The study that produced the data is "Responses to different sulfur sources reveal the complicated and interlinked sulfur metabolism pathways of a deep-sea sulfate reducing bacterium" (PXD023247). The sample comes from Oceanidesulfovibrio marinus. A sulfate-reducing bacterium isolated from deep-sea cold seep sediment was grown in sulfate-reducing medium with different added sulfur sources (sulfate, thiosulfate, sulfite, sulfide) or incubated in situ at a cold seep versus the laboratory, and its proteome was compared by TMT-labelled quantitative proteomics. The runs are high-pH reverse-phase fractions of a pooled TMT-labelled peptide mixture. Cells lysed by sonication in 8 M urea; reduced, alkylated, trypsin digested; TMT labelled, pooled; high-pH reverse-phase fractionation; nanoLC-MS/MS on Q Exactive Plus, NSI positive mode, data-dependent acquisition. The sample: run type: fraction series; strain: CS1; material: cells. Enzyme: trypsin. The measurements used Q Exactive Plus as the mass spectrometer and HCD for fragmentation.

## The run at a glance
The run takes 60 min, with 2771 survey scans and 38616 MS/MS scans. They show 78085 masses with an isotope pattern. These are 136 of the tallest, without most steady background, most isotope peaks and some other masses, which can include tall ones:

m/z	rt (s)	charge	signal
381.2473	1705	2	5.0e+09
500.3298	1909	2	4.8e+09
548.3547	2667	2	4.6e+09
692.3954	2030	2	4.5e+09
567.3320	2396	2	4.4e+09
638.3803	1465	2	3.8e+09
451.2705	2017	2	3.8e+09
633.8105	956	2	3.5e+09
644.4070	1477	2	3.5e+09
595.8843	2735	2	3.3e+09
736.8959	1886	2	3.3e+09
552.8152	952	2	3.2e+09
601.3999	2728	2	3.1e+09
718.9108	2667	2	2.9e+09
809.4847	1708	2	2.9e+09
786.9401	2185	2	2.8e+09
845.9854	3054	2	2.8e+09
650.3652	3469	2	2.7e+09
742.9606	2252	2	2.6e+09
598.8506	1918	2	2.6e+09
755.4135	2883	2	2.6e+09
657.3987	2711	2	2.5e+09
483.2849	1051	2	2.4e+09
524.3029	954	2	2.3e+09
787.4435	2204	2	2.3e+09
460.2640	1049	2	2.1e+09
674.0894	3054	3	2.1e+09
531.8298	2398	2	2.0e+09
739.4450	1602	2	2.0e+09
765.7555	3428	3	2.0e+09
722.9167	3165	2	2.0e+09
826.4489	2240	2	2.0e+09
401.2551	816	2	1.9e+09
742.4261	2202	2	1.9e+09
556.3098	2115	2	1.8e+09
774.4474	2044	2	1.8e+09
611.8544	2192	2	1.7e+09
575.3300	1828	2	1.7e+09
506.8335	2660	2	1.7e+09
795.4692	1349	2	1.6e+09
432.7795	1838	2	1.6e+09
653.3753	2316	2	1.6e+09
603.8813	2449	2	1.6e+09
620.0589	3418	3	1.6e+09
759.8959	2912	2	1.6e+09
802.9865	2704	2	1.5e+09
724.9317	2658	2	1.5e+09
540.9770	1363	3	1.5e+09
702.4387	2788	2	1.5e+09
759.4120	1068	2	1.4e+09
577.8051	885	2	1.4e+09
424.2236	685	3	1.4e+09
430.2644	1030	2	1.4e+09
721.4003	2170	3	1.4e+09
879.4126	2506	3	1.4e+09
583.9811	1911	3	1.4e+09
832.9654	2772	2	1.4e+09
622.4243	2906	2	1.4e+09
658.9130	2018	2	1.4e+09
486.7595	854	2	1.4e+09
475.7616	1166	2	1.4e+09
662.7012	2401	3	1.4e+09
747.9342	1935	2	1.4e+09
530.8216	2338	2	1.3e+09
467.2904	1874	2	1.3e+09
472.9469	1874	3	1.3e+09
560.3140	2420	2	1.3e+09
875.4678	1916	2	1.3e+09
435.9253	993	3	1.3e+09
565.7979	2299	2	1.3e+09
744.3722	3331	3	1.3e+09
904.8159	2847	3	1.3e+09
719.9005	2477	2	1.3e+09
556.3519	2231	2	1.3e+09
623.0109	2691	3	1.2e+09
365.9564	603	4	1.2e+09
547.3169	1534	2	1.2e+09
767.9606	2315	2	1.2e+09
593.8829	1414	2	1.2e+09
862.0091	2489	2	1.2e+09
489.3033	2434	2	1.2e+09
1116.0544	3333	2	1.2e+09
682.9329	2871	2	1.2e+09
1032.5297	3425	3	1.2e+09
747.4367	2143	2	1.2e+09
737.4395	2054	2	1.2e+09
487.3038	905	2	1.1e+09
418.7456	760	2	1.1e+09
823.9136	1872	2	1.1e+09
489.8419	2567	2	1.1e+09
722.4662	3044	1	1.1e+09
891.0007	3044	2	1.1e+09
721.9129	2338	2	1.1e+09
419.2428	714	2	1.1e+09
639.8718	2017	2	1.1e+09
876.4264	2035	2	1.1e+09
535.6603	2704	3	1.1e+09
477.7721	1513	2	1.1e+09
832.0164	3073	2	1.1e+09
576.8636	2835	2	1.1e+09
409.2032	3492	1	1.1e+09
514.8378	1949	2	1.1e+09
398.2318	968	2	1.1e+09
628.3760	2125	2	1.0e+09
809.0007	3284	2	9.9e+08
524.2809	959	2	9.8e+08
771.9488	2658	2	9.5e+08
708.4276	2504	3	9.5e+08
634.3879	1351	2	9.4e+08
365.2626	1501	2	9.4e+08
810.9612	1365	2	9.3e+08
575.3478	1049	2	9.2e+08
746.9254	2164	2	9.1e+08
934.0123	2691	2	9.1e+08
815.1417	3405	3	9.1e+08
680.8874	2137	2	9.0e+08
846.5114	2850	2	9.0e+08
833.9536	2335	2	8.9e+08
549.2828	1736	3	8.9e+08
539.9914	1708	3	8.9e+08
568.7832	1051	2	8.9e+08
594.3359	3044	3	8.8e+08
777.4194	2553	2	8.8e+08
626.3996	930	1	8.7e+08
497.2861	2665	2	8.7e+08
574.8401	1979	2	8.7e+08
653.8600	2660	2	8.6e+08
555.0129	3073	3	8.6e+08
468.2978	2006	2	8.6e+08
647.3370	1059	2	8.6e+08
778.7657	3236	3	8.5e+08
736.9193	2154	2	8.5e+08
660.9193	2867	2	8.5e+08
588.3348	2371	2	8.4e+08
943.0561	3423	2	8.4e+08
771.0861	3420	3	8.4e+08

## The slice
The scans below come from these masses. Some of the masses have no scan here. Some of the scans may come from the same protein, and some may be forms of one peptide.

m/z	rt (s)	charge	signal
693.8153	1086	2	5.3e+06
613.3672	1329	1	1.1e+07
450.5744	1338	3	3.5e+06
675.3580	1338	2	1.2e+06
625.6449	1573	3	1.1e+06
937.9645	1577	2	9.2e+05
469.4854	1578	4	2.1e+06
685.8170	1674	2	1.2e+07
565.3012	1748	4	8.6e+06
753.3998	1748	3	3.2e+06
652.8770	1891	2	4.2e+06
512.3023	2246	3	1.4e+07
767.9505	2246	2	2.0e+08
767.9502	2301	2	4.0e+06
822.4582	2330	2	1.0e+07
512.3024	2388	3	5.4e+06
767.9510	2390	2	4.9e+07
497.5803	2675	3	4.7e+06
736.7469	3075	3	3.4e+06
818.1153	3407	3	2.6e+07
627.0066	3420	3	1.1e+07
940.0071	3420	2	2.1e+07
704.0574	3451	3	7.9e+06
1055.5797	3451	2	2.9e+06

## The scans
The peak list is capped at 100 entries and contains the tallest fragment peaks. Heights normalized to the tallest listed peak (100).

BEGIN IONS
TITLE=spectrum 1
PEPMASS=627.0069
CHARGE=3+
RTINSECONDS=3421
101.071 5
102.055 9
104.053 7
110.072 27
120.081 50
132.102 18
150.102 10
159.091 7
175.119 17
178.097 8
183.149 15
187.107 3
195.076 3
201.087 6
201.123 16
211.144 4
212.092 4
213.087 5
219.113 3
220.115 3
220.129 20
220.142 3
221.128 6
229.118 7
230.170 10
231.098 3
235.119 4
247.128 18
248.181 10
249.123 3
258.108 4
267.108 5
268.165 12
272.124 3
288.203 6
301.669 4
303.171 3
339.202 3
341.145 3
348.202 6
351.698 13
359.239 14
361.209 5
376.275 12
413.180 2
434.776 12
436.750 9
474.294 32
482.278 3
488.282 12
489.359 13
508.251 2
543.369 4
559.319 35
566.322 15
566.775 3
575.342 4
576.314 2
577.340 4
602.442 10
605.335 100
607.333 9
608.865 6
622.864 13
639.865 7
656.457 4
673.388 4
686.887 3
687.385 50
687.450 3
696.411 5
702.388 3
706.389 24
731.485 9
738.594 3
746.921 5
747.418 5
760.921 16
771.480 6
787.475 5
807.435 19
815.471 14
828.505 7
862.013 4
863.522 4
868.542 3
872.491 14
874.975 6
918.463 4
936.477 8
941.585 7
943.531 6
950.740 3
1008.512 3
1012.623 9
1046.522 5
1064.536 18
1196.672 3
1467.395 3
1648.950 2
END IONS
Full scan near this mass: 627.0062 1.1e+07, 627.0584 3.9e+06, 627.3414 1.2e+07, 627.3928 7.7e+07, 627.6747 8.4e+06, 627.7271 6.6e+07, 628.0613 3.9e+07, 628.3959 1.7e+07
Best match: [+229.1629]-MLMPIGAETFAEALR (confidence 0.99)
Protein: Enolase (eno, A0A6P1ZJP1)
Explained peaks: 175.119 is y1 +R, 288.203 is y2 +L, 359.239 is y3 +A, 488.282 is y4 +E, 559.319 is y5 +A, 706.389 is y6 +F, 807.435 is y7 +T, 936.477 is y8 +E, 1064.536 is y10 +GA, 361.209 is b1 +[+229.1629]-M, 474.294 is b2 +L, 605.335 is b3 +M, 702.388 is b4 +P, 815.471 is b5 +I, 872.491 is b6 +G, 943.531 is b7 +A, 918.463 is y8-H2O, 1046.522 is y10-H2O, 577.340 is a3, 787.475 is a5, 183.149 is PI-CO internal, 201.087 is AE internal, 211.144 is PI internal, 213.087 is ET-H2O internal, 219.113 is FA internal, 221.128 is TF-CO internal, 231.098 is ET internal, 249.123 is TF internal, 258.108 is GAE internal, 268.165 is PIG internal, 272.124 is AEA internal, 339.202 is PIGA internal, 102.055 is imm. E, 104.053 is imm. M, 120.081 is imm. F, 230.170 is tag ion

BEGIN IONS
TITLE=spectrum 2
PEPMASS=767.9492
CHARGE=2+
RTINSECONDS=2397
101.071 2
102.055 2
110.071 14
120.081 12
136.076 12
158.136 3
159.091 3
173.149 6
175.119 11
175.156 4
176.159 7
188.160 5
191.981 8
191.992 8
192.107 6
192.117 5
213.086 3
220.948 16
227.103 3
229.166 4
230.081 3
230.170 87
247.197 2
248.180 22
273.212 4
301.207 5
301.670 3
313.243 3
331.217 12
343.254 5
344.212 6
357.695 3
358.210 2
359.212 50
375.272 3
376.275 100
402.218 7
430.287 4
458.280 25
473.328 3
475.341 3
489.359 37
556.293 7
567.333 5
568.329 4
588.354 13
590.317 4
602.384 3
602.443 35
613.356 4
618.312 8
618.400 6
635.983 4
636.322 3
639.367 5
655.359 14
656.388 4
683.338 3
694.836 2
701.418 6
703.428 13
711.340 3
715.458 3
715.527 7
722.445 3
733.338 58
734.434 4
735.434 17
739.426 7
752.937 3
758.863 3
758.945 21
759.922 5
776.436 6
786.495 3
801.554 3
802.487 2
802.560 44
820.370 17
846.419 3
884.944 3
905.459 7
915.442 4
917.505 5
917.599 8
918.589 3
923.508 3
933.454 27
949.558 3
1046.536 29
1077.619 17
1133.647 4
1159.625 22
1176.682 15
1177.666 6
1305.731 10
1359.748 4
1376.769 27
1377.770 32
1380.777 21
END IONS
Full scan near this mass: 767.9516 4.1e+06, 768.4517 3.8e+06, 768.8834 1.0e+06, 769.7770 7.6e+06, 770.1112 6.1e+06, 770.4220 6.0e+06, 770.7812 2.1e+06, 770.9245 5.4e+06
Best match: [+229.1629]-EVC[+57.0215]N[+0.9840]SILIK[+229.1629] (confidence 0.99)
Protein: Enolase (eno, A0A6P1ZJP1)
Explained peaks: 376.275 is y1 +K[+229.1629], 489.359 is y2 +I, 602.443 is y3 +L, 715.527 is y4 +I, 802.560 is y5 +S, 1077.619 is y7 +C[+57.0215]N[+0.9840], 1176.682 is y8 +V, 359.212 is b1 +[+229.1629]-E, 458.280 is b2 +V, 618.312 is b3 +C[+57.0215], 733.338 is b4 +N[+0.9840], 820.370 is b5 +S, 933.454 is b6 +I, 1046.536 is b7 +L, 1159.625 is b8 +I, 915.442 is b6-H2O, 331.217 is a1, 430.287 is a2, 590.317 is a3, 905.459 is a6, 758.945 is parent-H2O++, 102.055 is imm. E, 230.170 is tag ion

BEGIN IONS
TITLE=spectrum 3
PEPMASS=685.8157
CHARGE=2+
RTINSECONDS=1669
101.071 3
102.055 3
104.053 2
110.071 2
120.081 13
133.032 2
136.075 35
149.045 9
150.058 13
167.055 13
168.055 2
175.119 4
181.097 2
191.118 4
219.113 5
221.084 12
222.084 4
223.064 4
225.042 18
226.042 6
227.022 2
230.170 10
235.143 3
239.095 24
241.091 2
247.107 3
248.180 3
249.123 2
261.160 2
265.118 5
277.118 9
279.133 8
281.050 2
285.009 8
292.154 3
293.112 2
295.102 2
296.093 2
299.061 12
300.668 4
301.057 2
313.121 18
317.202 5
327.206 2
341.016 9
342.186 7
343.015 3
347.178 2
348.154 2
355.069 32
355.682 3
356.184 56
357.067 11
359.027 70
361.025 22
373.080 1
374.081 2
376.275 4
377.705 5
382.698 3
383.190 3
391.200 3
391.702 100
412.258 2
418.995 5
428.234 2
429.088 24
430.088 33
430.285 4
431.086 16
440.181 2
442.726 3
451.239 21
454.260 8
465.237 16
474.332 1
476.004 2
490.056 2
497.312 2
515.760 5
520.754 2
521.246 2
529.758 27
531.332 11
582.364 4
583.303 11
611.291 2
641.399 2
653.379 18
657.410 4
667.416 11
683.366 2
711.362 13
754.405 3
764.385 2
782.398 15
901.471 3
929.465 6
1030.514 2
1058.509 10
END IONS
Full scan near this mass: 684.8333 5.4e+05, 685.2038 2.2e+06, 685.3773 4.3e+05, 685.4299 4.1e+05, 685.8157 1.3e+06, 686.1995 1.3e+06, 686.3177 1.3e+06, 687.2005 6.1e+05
Best match: [+229.1629]-SHEQAFEYM (confidence 0.99)
Protein: Enolase (eno, A0A6P1ZJP1)
Explained peaks: 150.058 is y1 +M, 313.121 is y2 +Y, 317.202 is b1 +[+229.1629]-S, 454.260 is b2 +H, 583.303 is b3 +E, 711.362 is b4 +Q, 356.184 is b4++, 782.398 is b5 +A, 391.702 is b5++, 929.465 is b6 +F, 465.237 is b6++, 1058.509 is b7 +E, 529.758 is b7++, 611.291 is b8++ +Y, 347.178 is b4-H2O++, 764.385 is b5-H2O, 382.698 is b5-H2O++, 383.190 is b5-NH3++, 520.754 is b7-H2O++, 521.246 is b7-NH3++, 683.366 is a4, 754.405 is a5, 901.471 is a6, 1030.514 is a7, 348.154 is AFE internal, 440.181 is FEY internal, 101.071 is imm. Q, 102.055 is imm. E, 104.053 is imm. M, 110.071 is imm. H, 120.081 is imm. F, 136.075 is imm. Y, 230.170 is tag ion

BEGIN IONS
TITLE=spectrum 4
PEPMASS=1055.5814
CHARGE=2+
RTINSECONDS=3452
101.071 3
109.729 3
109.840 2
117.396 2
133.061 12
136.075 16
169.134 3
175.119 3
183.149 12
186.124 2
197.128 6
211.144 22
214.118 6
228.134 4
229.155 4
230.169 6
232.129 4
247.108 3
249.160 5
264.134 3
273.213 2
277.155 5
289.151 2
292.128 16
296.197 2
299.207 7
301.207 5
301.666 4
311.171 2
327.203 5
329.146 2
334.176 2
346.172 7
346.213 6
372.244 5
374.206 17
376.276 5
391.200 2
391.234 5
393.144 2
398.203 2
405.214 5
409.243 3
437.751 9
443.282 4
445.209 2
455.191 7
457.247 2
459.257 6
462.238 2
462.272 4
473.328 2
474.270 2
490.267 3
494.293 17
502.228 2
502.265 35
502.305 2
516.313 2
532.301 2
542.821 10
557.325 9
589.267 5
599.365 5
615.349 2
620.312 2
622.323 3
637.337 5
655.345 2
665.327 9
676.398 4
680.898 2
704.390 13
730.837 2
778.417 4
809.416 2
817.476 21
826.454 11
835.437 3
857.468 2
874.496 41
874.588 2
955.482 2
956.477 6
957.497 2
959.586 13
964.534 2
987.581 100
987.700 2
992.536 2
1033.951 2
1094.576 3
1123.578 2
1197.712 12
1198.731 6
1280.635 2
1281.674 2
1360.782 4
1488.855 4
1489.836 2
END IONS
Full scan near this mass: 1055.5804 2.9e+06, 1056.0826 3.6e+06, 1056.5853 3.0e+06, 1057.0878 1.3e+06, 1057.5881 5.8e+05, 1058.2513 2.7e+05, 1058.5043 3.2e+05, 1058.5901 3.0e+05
Best match: [+229.1629]-AAANFLGLPLYQYLGGVN (confidence 0.99)
Protein: Enolase (eno, A0A6P1ZJP1)
Explained peaks: 133.061 is y1 +N, 232.129 is y2 +V, 289.151 is y3 +G, 346.172 is y4 +G, 459.257 is y5 +L, 622.323 is y6 +Y, 1123.578 is y10, 301.207 is b1 +[+229.1629]-A, 372.244 is b2 +A, 443.282 is b3 +A, 557.325 is b4 +N, 704.390 is b5 +F, 817.476 is b6 +L, 874.496 is b7 +G, 987.581 is b8 +L, 1197.712 is b10 +PL, 1360.782 is b11 +Y, 214.118 is y2-H2O, 329.146 is y4-NH3, 857.468 is b7-NH3, 273.213 is a1, 676.398 is a5, 959.586 is a8, 183.149 is LP-CO internal, 211.144 is LP internal, 228.134 is LGG internal, 249.160 is LY-CO internal, 264.134 is YQ-CO internal, 277.155 is LY internal, 292.128 is YQ internal, 327.203 is LGGV internal, 334.176 is YLG internal, 374.206 is PLY internal, 391.200 is YLGG internal, 405.214 is LYQ internal, 455.191 is YQY internal, 462.238 is QYLG internal, 502.265 is PLYQ internal, 665.327 is PLYQY internal, 778.417 is PLYQYL internal, 101.071 is imm. Q, 136.075 is imm. Y, 230.169 is tag ion

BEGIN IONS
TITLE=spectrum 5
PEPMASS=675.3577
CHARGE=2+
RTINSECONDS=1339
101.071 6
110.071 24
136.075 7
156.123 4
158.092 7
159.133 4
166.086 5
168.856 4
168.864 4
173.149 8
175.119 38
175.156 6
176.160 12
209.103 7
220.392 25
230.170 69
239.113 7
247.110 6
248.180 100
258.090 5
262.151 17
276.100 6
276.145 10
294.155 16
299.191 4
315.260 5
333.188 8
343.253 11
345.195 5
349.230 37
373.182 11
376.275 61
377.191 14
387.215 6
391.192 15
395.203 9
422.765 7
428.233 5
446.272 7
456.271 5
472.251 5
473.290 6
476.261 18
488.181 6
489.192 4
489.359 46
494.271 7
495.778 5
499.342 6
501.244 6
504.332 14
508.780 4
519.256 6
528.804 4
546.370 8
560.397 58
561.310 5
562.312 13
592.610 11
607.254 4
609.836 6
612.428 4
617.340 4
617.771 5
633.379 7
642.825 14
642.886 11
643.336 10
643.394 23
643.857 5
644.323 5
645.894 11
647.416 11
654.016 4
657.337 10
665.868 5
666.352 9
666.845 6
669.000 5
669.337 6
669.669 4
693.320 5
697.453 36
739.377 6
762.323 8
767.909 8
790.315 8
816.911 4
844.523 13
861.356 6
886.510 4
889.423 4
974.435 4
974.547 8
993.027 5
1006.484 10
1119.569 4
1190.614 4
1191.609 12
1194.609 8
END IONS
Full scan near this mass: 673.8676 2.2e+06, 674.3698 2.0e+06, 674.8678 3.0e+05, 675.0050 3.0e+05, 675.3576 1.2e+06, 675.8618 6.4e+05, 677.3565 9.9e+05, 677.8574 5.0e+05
Best match: MGSETFHALK[+229.1629] (confidence 0.99)
Protein: Enolase (eno, A0A6P1ZJP1)
Explained peaks: 376.275 is y1 +K[+229.1629], 489.359 is y2 +L, 560.397 is y3 +A, 697.453 is y4 +H, 844.523 is y5 +F, 422.765 is y5++, 473.290 is y6++ +T, 609.836 is y9++ +GSE, 276.100 is b3 +MGS, 790.315 is b7, 861.356 is b8 +A, 974.435 is b9 +L, 528.804 is y7-H2O++, 258.090 is b3-H2O, 488.181 is b5-H2O, 762.323 is a7, 666.352 is parent-H2O++, 666.845 is parent-NH3++, 110.071 is imm. H, 230.170 is tag ion

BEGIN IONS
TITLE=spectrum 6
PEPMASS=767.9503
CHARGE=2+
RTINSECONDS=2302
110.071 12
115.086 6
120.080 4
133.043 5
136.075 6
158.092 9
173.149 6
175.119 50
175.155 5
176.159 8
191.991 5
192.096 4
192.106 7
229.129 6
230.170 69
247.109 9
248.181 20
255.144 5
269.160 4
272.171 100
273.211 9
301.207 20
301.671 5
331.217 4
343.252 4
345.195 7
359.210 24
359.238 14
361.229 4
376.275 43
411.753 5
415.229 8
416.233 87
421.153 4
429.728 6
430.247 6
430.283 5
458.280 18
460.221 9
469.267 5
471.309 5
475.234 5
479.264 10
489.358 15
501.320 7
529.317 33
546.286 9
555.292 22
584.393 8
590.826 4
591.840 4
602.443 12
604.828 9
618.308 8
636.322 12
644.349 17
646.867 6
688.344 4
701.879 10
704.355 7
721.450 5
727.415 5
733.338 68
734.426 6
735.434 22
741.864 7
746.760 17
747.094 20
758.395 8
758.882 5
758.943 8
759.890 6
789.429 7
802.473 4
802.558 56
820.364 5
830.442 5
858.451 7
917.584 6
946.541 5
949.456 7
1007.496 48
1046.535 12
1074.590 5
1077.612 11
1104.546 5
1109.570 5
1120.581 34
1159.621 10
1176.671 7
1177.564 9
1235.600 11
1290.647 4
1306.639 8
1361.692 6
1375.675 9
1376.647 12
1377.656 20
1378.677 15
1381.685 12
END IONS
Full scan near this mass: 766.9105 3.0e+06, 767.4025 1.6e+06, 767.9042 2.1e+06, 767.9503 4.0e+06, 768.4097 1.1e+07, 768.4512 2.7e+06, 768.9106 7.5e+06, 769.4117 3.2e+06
Same precursor as scan 2, but 2 min earlier. Shared peaks include that scan's b7, b8, y1, y2, y3, y5, y7 and y8.
Best match: [+229.1629]-EVC[+57.0215]N[+0.9840]SILIK[+229.1629] (confidence 0.99)
Protein: Enolase (eno, A0A6P1ZJP1)
Explained peaks: 376.275 is y1 +K[+229.1629], 489.358 is y2 +I, 602.443 is y3 +L, 802.558 is y5 +SI, 917.584 is y6 +N[+0.9840], 1077.612 is y7 +C[+57.0215], 1176.671 is y8 +V, 359.210 is b1 +[+229.1629]-E, 458.280 is b2 +V, 618.308 is b3 +C[+57.0215], 733.338 is b4 +N[+0.9840], 820.364 is b5 +S, 1046.535 is b7 +IL, 1159.621 is b8 +I, 331.217 is a1, 430.283 is a2, 758.943 is parent-H2O++, 133.043 is imm. C(cam), 230.170 is tag ion

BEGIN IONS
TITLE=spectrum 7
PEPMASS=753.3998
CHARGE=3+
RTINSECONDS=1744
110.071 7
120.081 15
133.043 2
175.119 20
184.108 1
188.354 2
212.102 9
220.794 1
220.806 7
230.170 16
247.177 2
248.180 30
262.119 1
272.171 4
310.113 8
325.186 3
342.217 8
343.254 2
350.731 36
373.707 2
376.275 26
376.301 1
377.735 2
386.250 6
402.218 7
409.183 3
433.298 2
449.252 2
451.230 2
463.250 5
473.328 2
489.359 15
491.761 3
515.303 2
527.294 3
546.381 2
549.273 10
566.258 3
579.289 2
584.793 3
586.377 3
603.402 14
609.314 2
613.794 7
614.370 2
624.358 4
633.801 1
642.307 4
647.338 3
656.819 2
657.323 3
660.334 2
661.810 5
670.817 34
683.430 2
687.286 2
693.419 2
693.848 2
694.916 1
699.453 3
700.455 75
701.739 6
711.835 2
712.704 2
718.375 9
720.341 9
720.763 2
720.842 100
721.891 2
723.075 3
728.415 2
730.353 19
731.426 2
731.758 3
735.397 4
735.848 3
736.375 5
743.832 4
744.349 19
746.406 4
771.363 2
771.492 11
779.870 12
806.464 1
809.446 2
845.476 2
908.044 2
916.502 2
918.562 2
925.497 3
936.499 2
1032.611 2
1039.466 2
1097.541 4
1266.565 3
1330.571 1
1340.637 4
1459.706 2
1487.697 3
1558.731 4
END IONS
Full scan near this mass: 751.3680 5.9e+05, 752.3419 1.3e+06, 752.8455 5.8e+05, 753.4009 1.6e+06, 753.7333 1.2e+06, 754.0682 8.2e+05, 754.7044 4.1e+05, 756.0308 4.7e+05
Best match: [+229.1629]-DGHVTSVGDEGGFAPNLK[+229.1629] (confidence 0.99)
Protein: Enolase (eno, A0A6P1ZJP1)
Explained peaks: 376.275 is y1 +K[+229.1629], 489.359 is y2 +L, 603.402 is y3 +N, 700.455 is y4 +P, 350.731 is y4++, 771.492 is y5 +A, 386.250 is y5++, 918.562 is y6 +F, 1032.611 is y8 +GG, 402.218 is b2 +[+229.1629]-DG, 925.497 is b7, 463.250 is b7++, 491.761 is b8++ +G, 1097.541 is b9 +D, 549.273 is b9++, 613.794 is b10++ +E, 642.307 is b11++ +G, 1340.637 is b12 +G, 670.817 is b12++, 1487.697 is b13 +F, 744.349 is b13++, 1558.731 is b14 +A, 779.870 is b14++, 586.377 is y3-NH3, 683.430 is y4-NH3, 342.217 is y4-NH3++, 377.735 is y5-NH3++, 661.810 is b12-H2O++, 1459.706 is a13, 184.108 is PN-CO internal, 212.102 is PN internal, 262.119 is GGF internal, 325.186 is PNL internal, 110.071 is imm. H, 120.081 is imm. F, 230.170 is tag ion

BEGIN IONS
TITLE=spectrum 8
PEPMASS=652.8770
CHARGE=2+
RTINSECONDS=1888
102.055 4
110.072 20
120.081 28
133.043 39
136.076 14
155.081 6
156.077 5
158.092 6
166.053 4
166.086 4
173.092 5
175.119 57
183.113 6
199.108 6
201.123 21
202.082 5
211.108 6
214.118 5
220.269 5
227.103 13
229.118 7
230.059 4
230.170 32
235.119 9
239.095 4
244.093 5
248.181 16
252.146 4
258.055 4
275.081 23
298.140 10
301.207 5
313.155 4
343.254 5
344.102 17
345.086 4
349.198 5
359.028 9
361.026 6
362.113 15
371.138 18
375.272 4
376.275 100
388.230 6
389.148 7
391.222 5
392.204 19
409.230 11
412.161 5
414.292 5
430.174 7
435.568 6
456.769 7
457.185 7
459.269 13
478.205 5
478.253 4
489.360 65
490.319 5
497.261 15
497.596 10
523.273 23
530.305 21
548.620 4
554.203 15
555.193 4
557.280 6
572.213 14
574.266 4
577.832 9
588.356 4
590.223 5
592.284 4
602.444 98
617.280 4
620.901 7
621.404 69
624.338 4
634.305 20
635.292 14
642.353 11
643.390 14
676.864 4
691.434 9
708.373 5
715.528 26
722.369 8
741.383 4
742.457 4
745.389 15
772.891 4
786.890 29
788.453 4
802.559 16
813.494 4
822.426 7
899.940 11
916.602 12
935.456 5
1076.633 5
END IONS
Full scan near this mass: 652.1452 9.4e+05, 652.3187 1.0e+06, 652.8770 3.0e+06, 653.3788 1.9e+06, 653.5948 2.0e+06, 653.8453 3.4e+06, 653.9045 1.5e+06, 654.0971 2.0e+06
Relative to scan 2, the neutral mass is about 230.14 Da lighter. Shared peaks include that scan's y1, y2, y3, y4 and y5. Shifted by that mass: that scan's b5 to 590.223.
Best match: EVC[+57.0215]NSILIK[+229.1629] (confidence 0.99)
Protein: Enolase (eno, A0A6P1ZJP1)
Explained peaks: 376.275 is y1 +K[+229.1629], 489.360 is y2 +I, 602.444 is y3 +L, 715.528 is y4 +I, 802.559 is y5 +S, 916.602 is y6 +N, 1076.633 is y7 +C[+57.0215], 588.356 is y8++ +V, 229.118 is b2 +EV, 389.148 is b3 +C[+57.0215], 590.223 is b5 +NS, 530.305 is y7-NH3++, 211.108 is b2-H2O, 371.138 is b3-H2O, 572.213 is b5-H2O, 102.055 is a1, 201.123 is a2, 344.102 is C[+57.0215]NS-H2O internal, 362.113 is C[+57.0215]NS internal, 133.043 is imm. C(cam), 230.170 is tag ion

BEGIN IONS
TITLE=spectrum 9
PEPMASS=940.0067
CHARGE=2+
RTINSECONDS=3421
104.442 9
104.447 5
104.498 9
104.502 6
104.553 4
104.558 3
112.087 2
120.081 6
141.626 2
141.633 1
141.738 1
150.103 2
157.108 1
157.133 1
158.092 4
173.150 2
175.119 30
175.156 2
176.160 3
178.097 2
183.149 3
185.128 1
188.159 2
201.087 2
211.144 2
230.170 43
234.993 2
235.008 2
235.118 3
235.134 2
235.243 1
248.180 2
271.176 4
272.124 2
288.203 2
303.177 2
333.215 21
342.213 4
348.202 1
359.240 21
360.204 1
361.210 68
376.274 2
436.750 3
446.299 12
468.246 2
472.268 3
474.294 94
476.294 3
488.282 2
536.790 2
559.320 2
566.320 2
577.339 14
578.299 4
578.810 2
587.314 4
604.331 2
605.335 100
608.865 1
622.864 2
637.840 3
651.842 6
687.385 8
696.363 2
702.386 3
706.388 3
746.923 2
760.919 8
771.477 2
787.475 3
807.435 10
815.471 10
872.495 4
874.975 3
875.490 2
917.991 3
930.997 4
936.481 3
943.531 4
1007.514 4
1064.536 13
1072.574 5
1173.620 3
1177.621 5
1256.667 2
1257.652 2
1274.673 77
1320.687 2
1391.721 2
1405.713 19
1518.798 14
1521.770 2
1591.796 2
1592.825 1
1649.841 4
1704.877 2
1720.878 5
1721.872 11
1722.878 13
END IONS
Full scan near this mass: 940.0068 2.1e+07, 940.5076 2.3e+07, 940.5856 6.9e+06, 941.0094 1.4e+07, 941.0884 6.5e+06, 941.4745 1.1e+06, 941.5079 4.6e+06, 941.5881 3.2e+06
The same neutral mass as scan 1, in a different charge state and at about the same time. The peaks in common include scan 1's y2, y3, y4, y5, y6, y7, y8 and y10.
Best match: [+229.1629]-MLMPIGAETFAEALR (confidence 0.99)
Protein: Enolase (eno, A0A6P1ZJP1)
Explained peaks: 175.119 is y1 +R, 288.203 is y2 +L, 359.240 is y3 +A, 488.282 is y4 +E, 559.320 is y5 +A, 706.388 is y6 +F, 807.435 is y7 +T, 936.481 is y8 +E, 1007.514 is y9 +A, 1064.536 is y10 +G, 1177.621 is y11 +I, 1274.673 is y12 +P, 637.840 is y12++, 1405.713 is y13 +M, 1518.798 is y14 +L, 361.210 is b1 +[+229.1629]-M, 474.294 is b2 +L, 605.335 is b3 +M, 702.386 is b4 +P, 815.471 is b5 +I, 872.495 is b6 +G, 943.531 is b7 +A, 1072.574 is b8 +E, 1173.620 is b9 +T, 1320.687 is b10 +F, 1391.721 is b11 +A, 1591.796 is b13 +EA, 1704.877 is b14 +L, 157.108 is y1-H2O, 158.092 is y1-NH3, 271.176 is y2-NH3, 342.213 is y3-NH3, 1256.667 is y12-H2O, 1257.652 is y12-NH3, 333.215 is a1, 446.299 is a2, 577.339 is a3, 787.475 is a5, 930.997 is parent-H2O++, 157.133 is AL-CO internal, 183.149 is PI-CO internal, 185.128 is AL internal, 201.087 is AE internal, 211.144 is PI internal, 272.124 is AEA internal, 468.246 is PIGAE internal, 112.087 is imm. R-NH3, 120.081 is imm. F, 230.170 is tag ion

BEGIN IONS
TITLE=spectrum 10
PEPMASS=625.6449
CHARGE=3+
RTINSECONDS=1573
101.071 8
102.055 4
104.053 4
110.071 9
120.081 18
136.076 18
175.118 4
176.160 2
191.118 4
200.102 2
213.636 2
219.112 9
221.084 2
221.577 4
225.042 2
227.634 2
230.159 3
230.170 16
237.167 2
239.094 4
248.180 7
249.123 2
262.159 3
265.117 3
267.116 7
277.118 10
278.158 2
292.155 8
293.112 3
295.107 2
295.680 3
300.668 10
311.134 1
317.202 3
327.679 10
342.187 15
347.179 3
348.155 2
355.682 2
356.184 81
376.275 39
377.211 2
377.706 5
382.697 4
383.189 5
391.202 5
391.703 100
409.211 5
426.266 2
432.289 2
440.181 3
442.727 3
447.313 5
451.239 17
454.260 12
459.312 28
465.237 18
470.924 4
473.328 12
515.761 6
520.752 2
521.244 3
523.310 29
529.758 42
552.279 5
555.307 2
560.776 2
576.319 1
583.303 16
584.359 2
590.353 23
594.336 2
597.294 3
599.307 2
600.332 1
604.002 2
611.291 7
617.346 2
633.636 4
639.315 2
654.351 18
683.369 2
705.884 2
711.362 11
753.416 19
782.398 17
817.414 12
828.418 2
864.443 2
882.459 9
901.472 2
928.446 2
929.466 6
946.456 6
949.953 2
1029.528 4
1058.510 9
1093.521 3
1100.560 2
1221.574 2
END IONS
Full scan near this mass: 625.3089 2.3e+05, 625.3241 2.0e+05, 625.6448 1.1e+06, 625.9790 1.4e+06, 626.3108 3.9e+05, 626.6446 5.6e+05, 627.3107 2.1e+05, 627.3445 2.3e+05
Relative to scan 3, this peptide measures about 504.30 Da heavier. The peaks in common include scan 3's b4++, b5, b5++, b6, b6++, b7, b7++ and b8++. Moved by the same mass: scan 3's y1 to 654.351 (y3 here), y2 to 817.414 (y4 here).
Best match: [+229.1629]-SHEQAFEYMM[+15.9949]K[+229.1629] (confidence 0.98)
Protein: Enolase (eno, A0A6P1ZJP1)
Explained peaks: 376.275 is y1 +K[+229.1629], 523.310 is y2 +M[+15.9949], 262.159 is y2++, 654.351 is y3 +M, 327.679 is y3++, 817.414 is y4 +Y, 409.211 is y4++, 946.456 is y5 +E, 1093.521 is y6 +F, 317.202 is b1 +[+229.1629]-S, 454.260 is b2 +H, 227.634 is b2++, 583.303 is b3 +E, 292.155 is b3++, 711.362 is b4 +Q, 356.184 is b4++, 782.398 is b5 +A, 391.703 is b5++, 929.466 is b6 +F, 465.237 is b6++, 1058.510 is b7 +E, 529.758 is b7++, 1221.574 is b8 +Y, 611.291 is b8++, 459.312 is y2-CH4SO, 230.159 is y2-CH4SO++, 590.353 is y3-CH4SO, 295.680 is y3-CH4SO++, 753.416 is y4-CH4SO, 377.211 is y4-CH4SO++, 882.459 is y5-CH4SO, 928.446 is y5-H2O, 1029.528 is y6-CH4SO, 1100.560 is y7-CH4SO, 347.179 is b4-H2O++, 382.697 is b5-H2O++, 383.189 is b5-NH3++, 520.752 is b7-H2O++, 521.244 is b7-NH3++, 426.266 is a2, 555.307 is a3, 683.369 is a4, 901.472 is a6, 191.118 is AF-CO internal, 200.102 is QA internal, 219.112 is AF internal, 249.123 is FE-CO internal, 265.117 is EY-CO internal, 277.118 is FE internal, 293.112 is EY internal, 348.155 is AFE internal, 440.181 is FEY internal, 101.071 is imm. Q, 102.055 is imm. E, 104.053 is imm. M, 110.071 is imm. H, 120.081 is imm. F, 136.076 is imm. Y, 230.170 is tag ion

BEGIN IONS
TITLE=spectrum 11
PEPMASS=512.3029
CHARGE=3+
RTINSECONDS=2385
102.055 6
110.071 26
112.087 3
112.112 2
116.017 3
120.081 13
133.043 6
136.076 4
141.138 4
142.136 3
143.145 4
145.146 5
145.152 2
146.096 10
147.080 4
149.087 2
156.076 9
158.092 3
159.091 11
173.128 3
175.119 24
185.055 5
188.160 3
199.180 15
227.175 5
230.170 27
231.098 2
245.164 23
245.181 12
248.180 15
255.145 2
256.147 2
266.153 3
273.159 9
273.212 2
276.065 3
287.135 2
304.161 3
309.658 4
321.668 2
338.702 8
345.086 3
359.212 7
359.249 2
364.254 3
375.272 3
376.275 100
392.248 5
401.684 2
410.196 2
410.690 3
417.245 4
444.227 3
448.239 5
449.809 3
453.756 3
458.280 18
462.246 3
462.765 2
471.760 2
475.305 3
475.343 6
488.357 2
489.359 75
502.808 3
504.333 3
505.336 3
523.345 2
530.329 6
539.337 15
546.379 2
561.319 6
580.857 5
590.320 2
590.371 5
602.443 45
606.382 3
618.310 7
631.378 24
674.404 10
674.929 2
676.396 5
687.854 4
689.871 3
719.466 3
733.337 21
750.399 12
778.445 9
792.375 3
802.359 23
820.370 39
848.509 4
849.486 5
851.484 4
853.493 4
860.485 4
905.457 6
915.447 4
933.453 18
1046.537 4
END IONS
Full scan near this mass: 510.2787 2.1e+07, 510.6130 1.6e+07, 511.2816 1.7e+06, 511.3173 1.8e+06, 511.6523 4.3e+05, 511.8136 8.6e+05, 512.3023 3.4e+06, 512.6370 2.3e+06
Same neutral mass as scan 6, in a different charge state. The peaks in common include that scan's b2, b3, b4, b5, b7, y1, y2 and y3.
Best match: [+229.1629]-EVC[+57.0215]N[+0.9840]SILIK[+229.1629] (confidence 0.99)
Protein: Enolase (eno, A0A6P1ZJP1)
Explained peaks: 376.275 is y1 +K[+229.1629], 489.359 is y2 +I, 245.181 is y2++, 602.443 is y3 +L, 359.212 is b1 +[+229.1629]-E, 458.280 is b2 +V, 618.310 is b3 +C[+57.0215], 733.337 is b4 +N[+0.9840], 820.370 is b5 +S, 933.453 is b6 +I, 1046.537 is b7 +L, 359.249 is y1-NH3, 802.359 is b5-H2O, 915.447 is b6-H2O, 590.320 is a3, 792.375 is a5, 905.457 is a6, 199.180 is IL-CO internal, 227.175 is IL internal, 276.065 is C[+57.0215]N[+0.9840] internal, 102.055 is imm. E, 133.043 is imm. C(cam), 230.170 is tag ion

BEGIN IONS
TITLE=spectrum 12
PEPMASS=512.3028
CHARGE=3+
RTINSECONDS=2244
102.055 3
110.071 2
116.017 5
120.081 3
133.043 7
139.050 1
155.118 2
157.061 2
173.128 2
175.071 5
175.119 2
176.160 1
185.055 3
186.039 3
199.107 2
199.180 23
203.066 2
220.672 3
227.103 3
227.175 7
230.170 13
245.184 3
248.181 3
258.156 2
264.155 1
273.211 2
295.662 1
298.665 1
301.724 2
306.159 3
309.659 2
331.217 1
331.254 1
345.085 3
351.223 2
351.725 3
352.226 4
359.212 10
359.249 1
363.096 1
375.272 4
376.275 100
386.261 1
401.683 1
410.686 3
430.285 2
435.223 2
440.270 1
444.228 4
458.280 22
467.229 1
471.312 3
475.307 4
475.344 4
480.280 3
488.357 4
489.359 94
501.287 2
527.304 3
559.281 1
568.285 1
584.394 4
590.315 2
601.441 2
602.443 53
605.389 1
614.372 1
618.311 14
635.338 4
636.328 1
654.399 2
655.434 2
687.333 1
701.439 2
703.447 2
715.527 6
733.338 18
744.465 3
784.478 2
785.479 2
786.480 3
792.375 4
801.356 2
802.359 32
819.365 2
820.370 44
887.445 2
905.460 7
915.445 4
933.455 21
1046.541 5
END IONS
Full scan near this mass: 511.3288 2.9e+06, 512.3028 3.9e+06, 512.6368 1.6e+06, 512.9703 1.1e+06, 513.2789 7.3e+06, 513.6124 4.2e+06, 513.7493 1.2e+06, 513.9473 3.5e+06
The same precursor as scan 11, but 2 min earlier. Shared peaks include that scan's b4, b5, b6, b7, y1, y2, y2++ and y3.
Best match: [+229.1629]-EVC[+57.0215]N[+0.9840]SILIK[+229.1629] (confidence 0.99)
Protein: Enolase (eno, A0A6P1ZJP1)
Explained peaks: 376.275 is y1 +K[+229.1629], 489.359 is y2 +I, 245.184 is y2++, 602.443 is y3 +L, 301.724 is y3++, 715.527 is y4 +I, 359.212 is b1 +[+229.1629]-E, 458.280 is b2 +V, 618.311 is b3 +C[+57.0215], 733.338 is b4 +N[+0.9840], 820.370 is b5 +S, 933.455 is b6 +I, 1046.541 is b7 +L, 359.249 is y1-NH3, 440.270 is b2-H2O, 802.359 is b5-H2O, 915.445 is b6-H2O, 331.217 is a1, 430.285 is a2, 590.315 is a3, 792.375 is a5, 905.460 is a6, 175.071 is N[+0.9840]S-CO internal, 185.055 is N[+0.9840]S-H2O internal, 199.180 is IL-CO internal, 203.066 is N[+0.9840]S internal, 227.175 is IL internal, 345.085 is C[+57.0215]N[+0.9840]S-H2O internal, 363.096 is C[+57.0215]N[+0.9840]S internal, 102.055 is imm. E, 133.043 is imm. C(cam), 230.170 is tag ion

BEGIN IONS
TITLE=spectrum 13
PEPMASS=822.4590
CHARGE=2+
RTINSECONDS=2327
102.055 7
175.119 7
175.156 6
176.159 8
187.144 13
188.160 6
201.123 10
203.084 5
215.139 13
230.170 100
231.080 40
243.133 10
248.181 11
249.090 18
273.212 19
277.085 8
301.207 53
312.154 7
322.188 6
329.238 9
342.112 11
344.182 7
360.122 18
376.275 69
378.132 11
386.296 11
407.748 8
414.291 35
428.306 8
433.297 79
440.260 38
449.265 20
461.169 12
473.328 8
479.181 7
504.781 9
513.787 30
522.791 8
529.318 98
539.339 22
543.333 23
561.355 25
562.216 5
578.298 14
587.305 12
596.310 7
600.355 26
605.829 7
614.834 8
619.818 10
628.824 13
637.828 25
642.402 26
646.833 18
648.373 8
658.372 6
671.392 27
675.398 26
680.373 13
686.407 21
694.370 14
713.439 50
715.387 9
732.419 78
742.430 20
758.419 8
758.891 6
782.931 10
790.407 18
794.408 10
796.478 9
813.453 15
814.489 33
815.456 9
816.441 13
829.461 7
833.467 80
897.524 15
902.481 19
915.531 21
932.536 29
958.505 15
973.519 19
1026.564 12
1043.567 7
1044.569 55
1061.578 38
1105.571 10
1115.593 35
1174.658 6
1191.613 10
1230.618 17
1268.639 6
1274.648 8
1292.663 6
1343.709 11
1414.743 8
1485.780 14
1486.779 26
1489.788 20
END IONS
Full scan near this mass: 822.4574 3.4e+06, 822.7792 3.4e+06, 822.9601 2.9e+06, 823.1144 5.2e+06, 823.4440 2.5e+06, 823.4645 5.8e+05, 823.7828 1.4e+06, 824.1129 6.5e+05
Best match: [+229.1629]-AIDAAASEFYK[+229.1629] (confidence 0.99)
Protein: Enolase (eno, A0A6P1ZJP1)
Explained peaks: 376.275 is y1 +K[+229.1629], 539.339 is y2 +Y, 686.407 is y3 +F, 815.456 is y4 +E, 902.481 is y5 +S, 973.519 is y6 +A, 1115.593 is y8 +AA, 1230.618 is y9 +D, 1343.709 is y10 +I, 301.207 is b1 +[+229.1629]-A, 414.291 is b2 +I, 529.318 is b3 +D, 600.355 is b4 +A, 671.392 is b5 +A, 742.430 is b6 +A, 829.461 is b7 +S, 958.505 is b8 +E, 1105.571 is b9 +F, 1268.639 is b10 +Y, 273.212 is a1, 386.296 is a2, 813.453 is parent-H2O++, 102.055 is imm. E, 230.170 is tag ion

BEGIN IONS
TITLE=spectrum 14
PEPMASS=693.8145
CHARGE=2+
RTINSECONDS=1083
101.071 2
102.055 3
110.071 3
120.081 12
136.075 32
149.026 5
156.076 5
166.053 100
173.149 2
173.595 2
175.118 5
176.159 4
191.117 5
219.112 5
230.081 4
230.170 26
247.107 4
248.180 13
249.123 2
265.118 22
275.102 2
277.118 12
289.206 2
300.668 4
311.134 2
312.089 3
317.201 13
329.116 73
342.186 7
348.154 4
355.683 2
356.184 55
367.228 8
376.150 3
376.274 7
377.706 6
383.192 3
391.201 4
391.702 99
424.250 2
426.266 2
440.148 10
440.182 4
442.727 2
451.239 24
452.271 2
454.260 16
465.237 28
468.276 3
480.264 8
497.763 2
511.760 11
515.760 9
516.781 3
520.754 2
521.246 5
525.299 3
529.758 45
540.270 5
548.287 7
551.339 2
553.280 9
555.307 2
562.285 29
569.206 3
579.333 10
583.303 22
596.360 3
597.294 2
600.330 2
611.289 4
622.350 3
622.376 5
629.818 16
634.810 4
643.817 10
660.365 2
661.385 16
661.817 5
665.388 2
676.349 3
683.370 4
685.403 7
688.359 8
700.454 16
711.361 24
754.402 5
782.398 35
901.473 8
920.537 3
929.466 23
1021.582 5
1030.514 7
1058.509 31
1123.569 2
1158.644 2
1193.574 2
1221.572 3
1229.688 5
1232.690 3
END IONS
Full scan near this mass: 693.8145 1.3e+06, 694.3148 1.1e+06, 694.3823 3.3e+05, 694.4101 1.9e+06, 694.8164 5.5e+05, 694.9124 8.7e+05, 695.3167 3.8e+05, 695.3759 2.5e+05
Against scan 3, this peptide measures about 16.00 Da heavier. The peaks in common include that scan's b4++, b5, b5++, b6, b6++, b7, b7++ and b8++. Moved by the same mass: that scan's y1 to 166.053, y2 to 329.116.
Best match: [+229.1629]-SHEQAFEYM[+15.9949] (confidence 0.99)
Protein: Enolase (eno, A0A6P1ZJP1)
Explained peaks: 166.053 is y1 +M[+15.9949], 329.116 is y2 +Y, 317.201 is b1 +[+229.1629]-S, 454.260 is b2 +H, 583.303 is b3 +E, 711.361 is b4 +Q, 356.184 is b4++, 782.398 is b5 +A, 391.702 is b5++, 929.466 is b6 +F, 465.237 is b6++, 1058.509 is b7 +E, 529.758 is b7++, 1221.572 is b8 +Y, 611.289 is b8++, 265.118 is y2-CH4SO, 440.148 is y3-H2O, 383.192 is b5-NH3++, 520.754 is b7-H2O++, 521.246 is b7-NH3++, 289.206 is a1, 426.266 is a2, 555.307 is a3, 683.370 is a4, 754.402 is a5, 901.473 is a6, 1030.514 is a7, 1193.574 is a8, 661.817 is parent-CH4SO++, 191.117 is AF-CO internal, 219.112 is AF internal, 249.123 is FE-CO internal, 277.118 is FE internal, 348.154 is AFE internal, 440.182 is FEY internal, 101.071 is imm. Q, 102.055 is imm. E, 110.071 is imm. H, 120.081 is imm. F, 136.075 is imm. Y, 230.170 is tag ion

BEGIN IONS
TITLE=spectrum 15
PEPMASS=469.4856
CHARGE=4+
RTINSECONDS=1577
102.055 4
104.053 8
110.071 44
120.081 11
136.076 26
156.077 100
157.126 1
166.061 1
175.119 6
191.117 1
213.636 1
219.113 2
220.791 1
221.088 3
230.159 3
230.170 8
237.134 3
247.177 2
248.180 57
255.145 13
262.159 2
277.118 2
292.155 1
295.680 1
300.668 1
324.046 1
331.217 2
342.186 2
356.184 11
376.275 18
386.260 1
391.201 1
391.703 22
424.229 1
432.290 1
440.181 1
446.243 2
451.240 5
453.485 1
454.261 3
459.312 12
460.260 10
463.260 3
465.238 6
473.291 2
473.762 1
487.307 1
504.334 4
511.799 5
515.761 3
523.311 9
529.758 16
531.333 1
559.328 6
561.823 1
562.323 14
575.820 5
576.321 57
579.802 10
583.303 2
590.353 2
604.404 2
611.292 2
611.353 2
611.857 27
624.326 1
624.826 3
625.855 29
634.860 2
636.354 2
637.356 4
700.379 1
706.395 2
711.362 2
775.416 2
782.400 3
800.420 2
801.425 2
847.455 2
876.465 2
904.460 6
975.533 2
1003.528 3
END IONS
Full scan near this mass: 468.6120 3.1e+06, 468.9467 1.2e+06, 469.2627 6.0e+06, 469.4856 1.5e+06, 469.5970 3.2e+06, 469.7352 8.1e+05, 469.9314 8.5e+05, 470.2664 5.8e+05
Same neutral mass as scan 10, in a different charge state and at about the same time. Recurring here: scan 10's b5, b5++, b6++, b7++, b8++, y1, y2 and y2++.
Best match: [+229.1629]-SHEQAFEYMM[+15.9949]K[+229.1629] (confidence 0.99)
Protein: Enolase (eno, A0A6P1ZJP1)
Explained peaks: 376.275 is y1 +K[+229.1629], 523.311 is y2 +M[+15.9949], 262.159 is y2++, 454.261 is b2 +[+229.1629]-SH, 583.303 is b3 +E, 292.155 is b3++, 711.362 is b4 +Q, 356.184 is b4++, 782.400 is b5 +A, 391.703 is b5++, 465.238 is b6++ +F, 529.758 is b7++ +E, 611.292 is b8++ +Y, 459.312 is y2-CH4SO, 230.159 is y2-CH4SO++, 590.353 is y3-CH4SO, 453.485 is parent-CH4SO++++, 440.181 is FEY internal, 102.055 is imm. E, 104.053 is imm. M, 110.071 is imm. H, 120.081 is imm. F, 136.076 is imm. Y, 230.170 is tag ion

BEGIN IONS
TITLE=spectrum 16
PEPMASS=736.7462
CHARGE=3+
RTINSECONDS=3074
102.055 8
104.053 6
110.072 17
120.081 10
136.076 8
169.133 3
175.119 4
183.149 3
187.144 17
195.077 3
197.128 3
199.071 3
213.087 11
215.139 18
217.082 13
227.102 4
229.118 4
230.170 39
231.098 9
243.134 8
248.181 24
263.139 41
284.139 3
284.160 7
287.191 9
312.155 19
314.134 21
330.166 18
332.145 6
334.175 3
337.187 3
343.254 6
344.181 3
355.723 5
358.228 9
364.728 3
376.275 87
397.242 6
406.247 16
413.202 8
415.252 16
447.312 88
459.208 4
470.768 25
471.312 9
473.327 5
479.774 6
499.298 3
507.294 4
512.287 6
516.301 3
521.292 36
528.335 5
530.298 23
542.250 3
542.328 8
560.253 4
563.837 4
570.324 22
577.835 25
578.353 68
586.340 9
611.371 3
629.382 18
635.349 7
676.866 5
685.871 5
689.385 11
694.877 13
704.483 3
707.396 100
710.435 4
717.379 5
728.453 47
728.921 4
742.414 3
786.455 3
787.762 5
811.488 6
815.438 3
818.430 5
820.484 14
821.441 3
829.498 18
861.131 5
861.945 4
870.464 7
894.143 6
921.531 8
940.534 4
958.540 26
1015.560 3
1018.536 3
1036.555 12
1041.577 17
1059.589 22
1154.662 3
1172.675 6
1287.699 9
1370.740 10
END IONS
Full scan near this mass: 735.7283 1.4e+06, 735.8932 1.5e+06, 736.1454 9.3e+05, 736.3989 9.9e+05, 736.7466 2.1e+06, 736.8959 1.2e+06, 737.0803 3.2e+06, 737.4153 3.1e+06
Best match: [+229.1629]-QIGTVTETLDTIEMAK[+229.1629] (confidence 0.99)
Protein: Enolase (eno, A0A6P1ZJP1)
Explained peaks: 376.275 is y1 +K[+229.1629], 447.312 is y2 +A, 578.353 is y3 +M, 707.396 is y4 +E, 820.484 is y5 +I, 921.531 is y6 +T, 1036.555 is y7 +D, 358.228 is b1 +[+229.1629]-Q, 471.312 is b2 +I, 528.335 is b3 +G, 629.382 is b4 +T, 728.453 is b5 +V, 829.498 is b6 +T, 958.540 is b7 +E, 1059.589 is b8 +T, 1172.675 is b9 +L, 1287.699 is b10 +D, 689.385 is y4-H2O, 1018.536 is y7-H2O, 611.371 is b4-H2O, 710.435 is b5-H2O, 811.488 is b6-H2O, 940.534 is b7-H2O, 1041.577 is b8-H2O, 1154.662 is b9-H2O, 1370.740 is b11-H2O, 187.144 is TL-CO internal, 197.128 is TL-H2O internal, 199.071 is DT-H2O internal, 213.087 is TE-H2O internal, 215.139 is TL internal, 217.082 is DT internal, 229.118 is LD internal, 231.098 is TE internal, 243.134 is IE internal, 312.155 is VTE-H2O internal, 314.134 is TET-H2O internal, 330.166 is VTE internal, 332.145 is TET internal, 344.181 is ETL internal, 459.208 is ETLD internal, 102.055 is imm. E, 104.053 is imm. M, 230.170 is tag ion

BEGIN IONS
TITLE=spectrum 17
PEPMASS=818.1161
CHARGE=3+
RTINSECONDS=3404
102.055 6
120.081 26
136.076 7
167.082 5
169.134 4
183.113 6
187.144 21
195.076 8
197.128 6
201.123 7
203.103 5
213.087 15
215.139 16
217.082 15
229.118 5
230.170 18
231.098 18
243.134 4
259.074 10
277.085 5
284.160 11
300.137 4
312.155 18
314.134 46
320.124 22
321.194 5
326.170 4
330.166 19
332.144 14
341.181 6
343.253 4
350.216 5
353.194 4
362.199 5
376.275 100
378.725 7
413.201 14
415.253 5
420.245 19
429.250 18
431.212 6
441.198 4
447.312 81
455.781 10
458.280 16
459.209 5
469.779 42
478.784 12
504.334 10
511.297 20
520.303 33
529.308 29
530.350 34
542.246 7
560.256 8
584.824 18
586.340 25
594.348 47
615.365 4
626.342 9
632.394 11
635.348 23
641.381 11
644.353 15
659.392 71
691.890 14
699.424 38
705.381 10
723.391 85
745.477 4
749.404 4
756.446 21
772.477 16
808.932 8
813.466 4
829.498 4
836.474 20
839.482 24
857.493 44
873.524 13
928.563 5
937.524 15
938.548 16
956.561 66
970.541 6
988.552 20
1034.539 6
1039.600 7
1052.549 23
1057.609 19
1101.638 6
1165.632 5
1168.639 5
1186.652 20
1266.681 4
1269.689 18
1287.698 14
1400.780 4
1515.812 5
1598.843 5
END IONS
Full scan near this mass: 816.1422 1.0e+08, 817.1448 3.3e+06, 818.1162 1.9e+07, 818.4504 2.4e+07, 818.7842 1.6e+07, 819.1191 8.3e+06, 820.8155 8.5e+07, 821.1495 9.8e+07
Relative to scan 16, the neutral mass is about 244.11 Da heavier. The peaks in common include scan 16's y1 and y2. Moved by the same mass: scan 16's y6 to 1165.632 (y8 here).
Best match: [+229.1629]-LN[+0.9840]QIGTVTETLDTIEM[+15.9949]AK[+229.1629] (confidence 0.98)
Protein: Enolase (eno, A0A6P1ZJP1)
Explained peaks: 376.275 is y1 +K[+229.1629], 447.312 is y2 +A, 594.348 is y3 +M[+15.9949], 723.391 is y4 +E, 362.199 is y4++, 836.474 is y5 +I, 937.524 is y6 +T, 1052.549 is y7 +D, 1165.632 is y8 +L, 1266.681 is y9 +T, 343.253 is b1 +[+229.1629]-L, 458.280 is b2 +N[+0.9840], 586.340 is b3 +Q, 699.424 is b4 +I, 756.446 is b5 +G, 857.493 is b6 +T, 956.561 is b7 +V, 1057.609 is b8 +T, 1186.652 is b9 +E, 1287.698 is b10 +T, 1400.780 is b11 +L, 1515.812 is b12 +D, 530.350 is y3-CH4SO, 659.392 is y4-CH4SO, 705.381 is y4-H2O, 353.194 is y4-H2O++, 772.477 is y5-CH4SO, 873.524 is y6-CH4SO, 988.552 is y7-CH4SO, 1034.539 is y7-H2O, 1101.638 is y8-CH4SO, 839.482 is b6-H2O, 938.548 is b7-H2O, 1039.600 is b8-H2O, 1168.639 is b9-H2O, 1269.689 is b10-H2O, 1598.843 is b13-H2O, 829.498 is a6, 928.563 is a7, 183.113 is TV-H2O internal, 187.144 is TL-CO internal, 197.128 is TL-H2O internal, 201.123 is TV internal, 203.103 is TE-CO internal, 213.087 is TE-H2O internal, 215.139 is TL internal, 217.082 is DT internal, 229.118 is LD internal, 231.098 is TE internal, 243.134 is IE internal, 259.074 is EM[+15.9949]-H2O internal, 277.085 is EM[+15.9949] internal, 312.155 is VTE-H2O internal, 314.134 is TET-H2O internal, 330.166 is VTE internal, 332.144 is TET internal, 431.212 is TVTE internal, 459.209 is ETLD internal, 102.055 is imm. E, 230.170 is tag ion

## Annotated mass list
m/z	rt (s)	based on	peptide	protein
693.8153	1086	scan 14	[+229.1629]-SHEQAFEYM[+15.9949]	eno
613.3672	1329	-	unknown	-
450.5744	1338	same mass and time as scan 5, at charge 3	MGSETFHALK[+229.1629]	eno
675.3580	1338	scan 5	MGSETFHALK[+229.1629]	eno
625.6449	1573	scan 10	[+229.1629]-SHEQAFEYMM[+15.9949]K[+229.1629]	eno
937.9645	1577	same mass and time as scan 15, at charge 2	[+229.1629]-SHEQAFEYMM[+15.9949]K[+229.1629]	eno
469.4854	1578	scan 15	[+229.1629]-SHEQAFEYMM[+15.9949]K[+229.1629]	eno
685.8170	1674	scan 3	[+229.1629]-SHEQAFEYM	eno
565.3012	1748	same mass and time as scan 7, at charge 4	[+229.1629]-DGHVTSVGDEGGFAPNLK[+229.1629]	eno
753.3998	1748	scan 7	[+229.1629]-DGHVTSVGDEGGFAPNLK[+229.1629]	eno
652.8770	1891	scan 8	EVC[+57.0215]NSILIK[+229.1629]	eno
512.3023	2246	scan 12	[+229.1629]-EVC[+57.0215]N[+0.9840]SILIK[+229.1629]	eno
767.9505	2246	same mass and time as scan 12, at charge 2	[+229.1629]-EVC[+57.0215]N[+0.9840]SILIK[+229.1629]	eno
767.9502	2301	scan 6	[+229.1629]-EVC[+57.0215]N[+0.9840]SILIK[+229.1629]	eno
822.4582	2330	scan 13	[+229.1629]-AIDAAASEFYK[+229.1629]	eno
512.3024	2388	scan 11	[+229.1629]-EVC[+57.0215]N[+0.9840]SILIK[+229.1629]	eno
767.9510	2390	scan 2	[+229.1629]-EVC[+57.0215]N[+0.9840]SILIK[+229.1629]	eno
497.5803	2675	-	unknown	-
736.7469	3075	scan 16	[+229.1629]-QIGTVTETLDTIEMAK[+229.1629]	eno
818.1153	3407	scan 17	[+229.1629]-LN[+0.9840]QIGTVTETLDTIEM[+15.9949]AK[+229.1629]	eno
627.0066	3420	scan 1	[+229.1629]-MLMPIGAETFAEALR	eno
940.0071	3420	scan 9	[+229.1629]-MLMPIGAETFAEALR	eno
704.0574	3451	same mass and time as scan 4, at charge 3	[+229.1629]-AAANFLGLPLYQYLGGVN	eno
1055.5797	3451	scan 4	[+229.1629]-AAANFLGLPLYQYLGGVN	eno

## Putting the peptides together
- Scans 1, 2, 3, 4, 5, 6, 7, 8, 9, 10, 11, 12, 13, 14, 15, 16 and 17: 10 peptides of Enolase (eno, A0A6P1ZJP1). These scans cover residues 121-138, 166-190, 196-224, 240-250 and 329-355 of its 436 residues.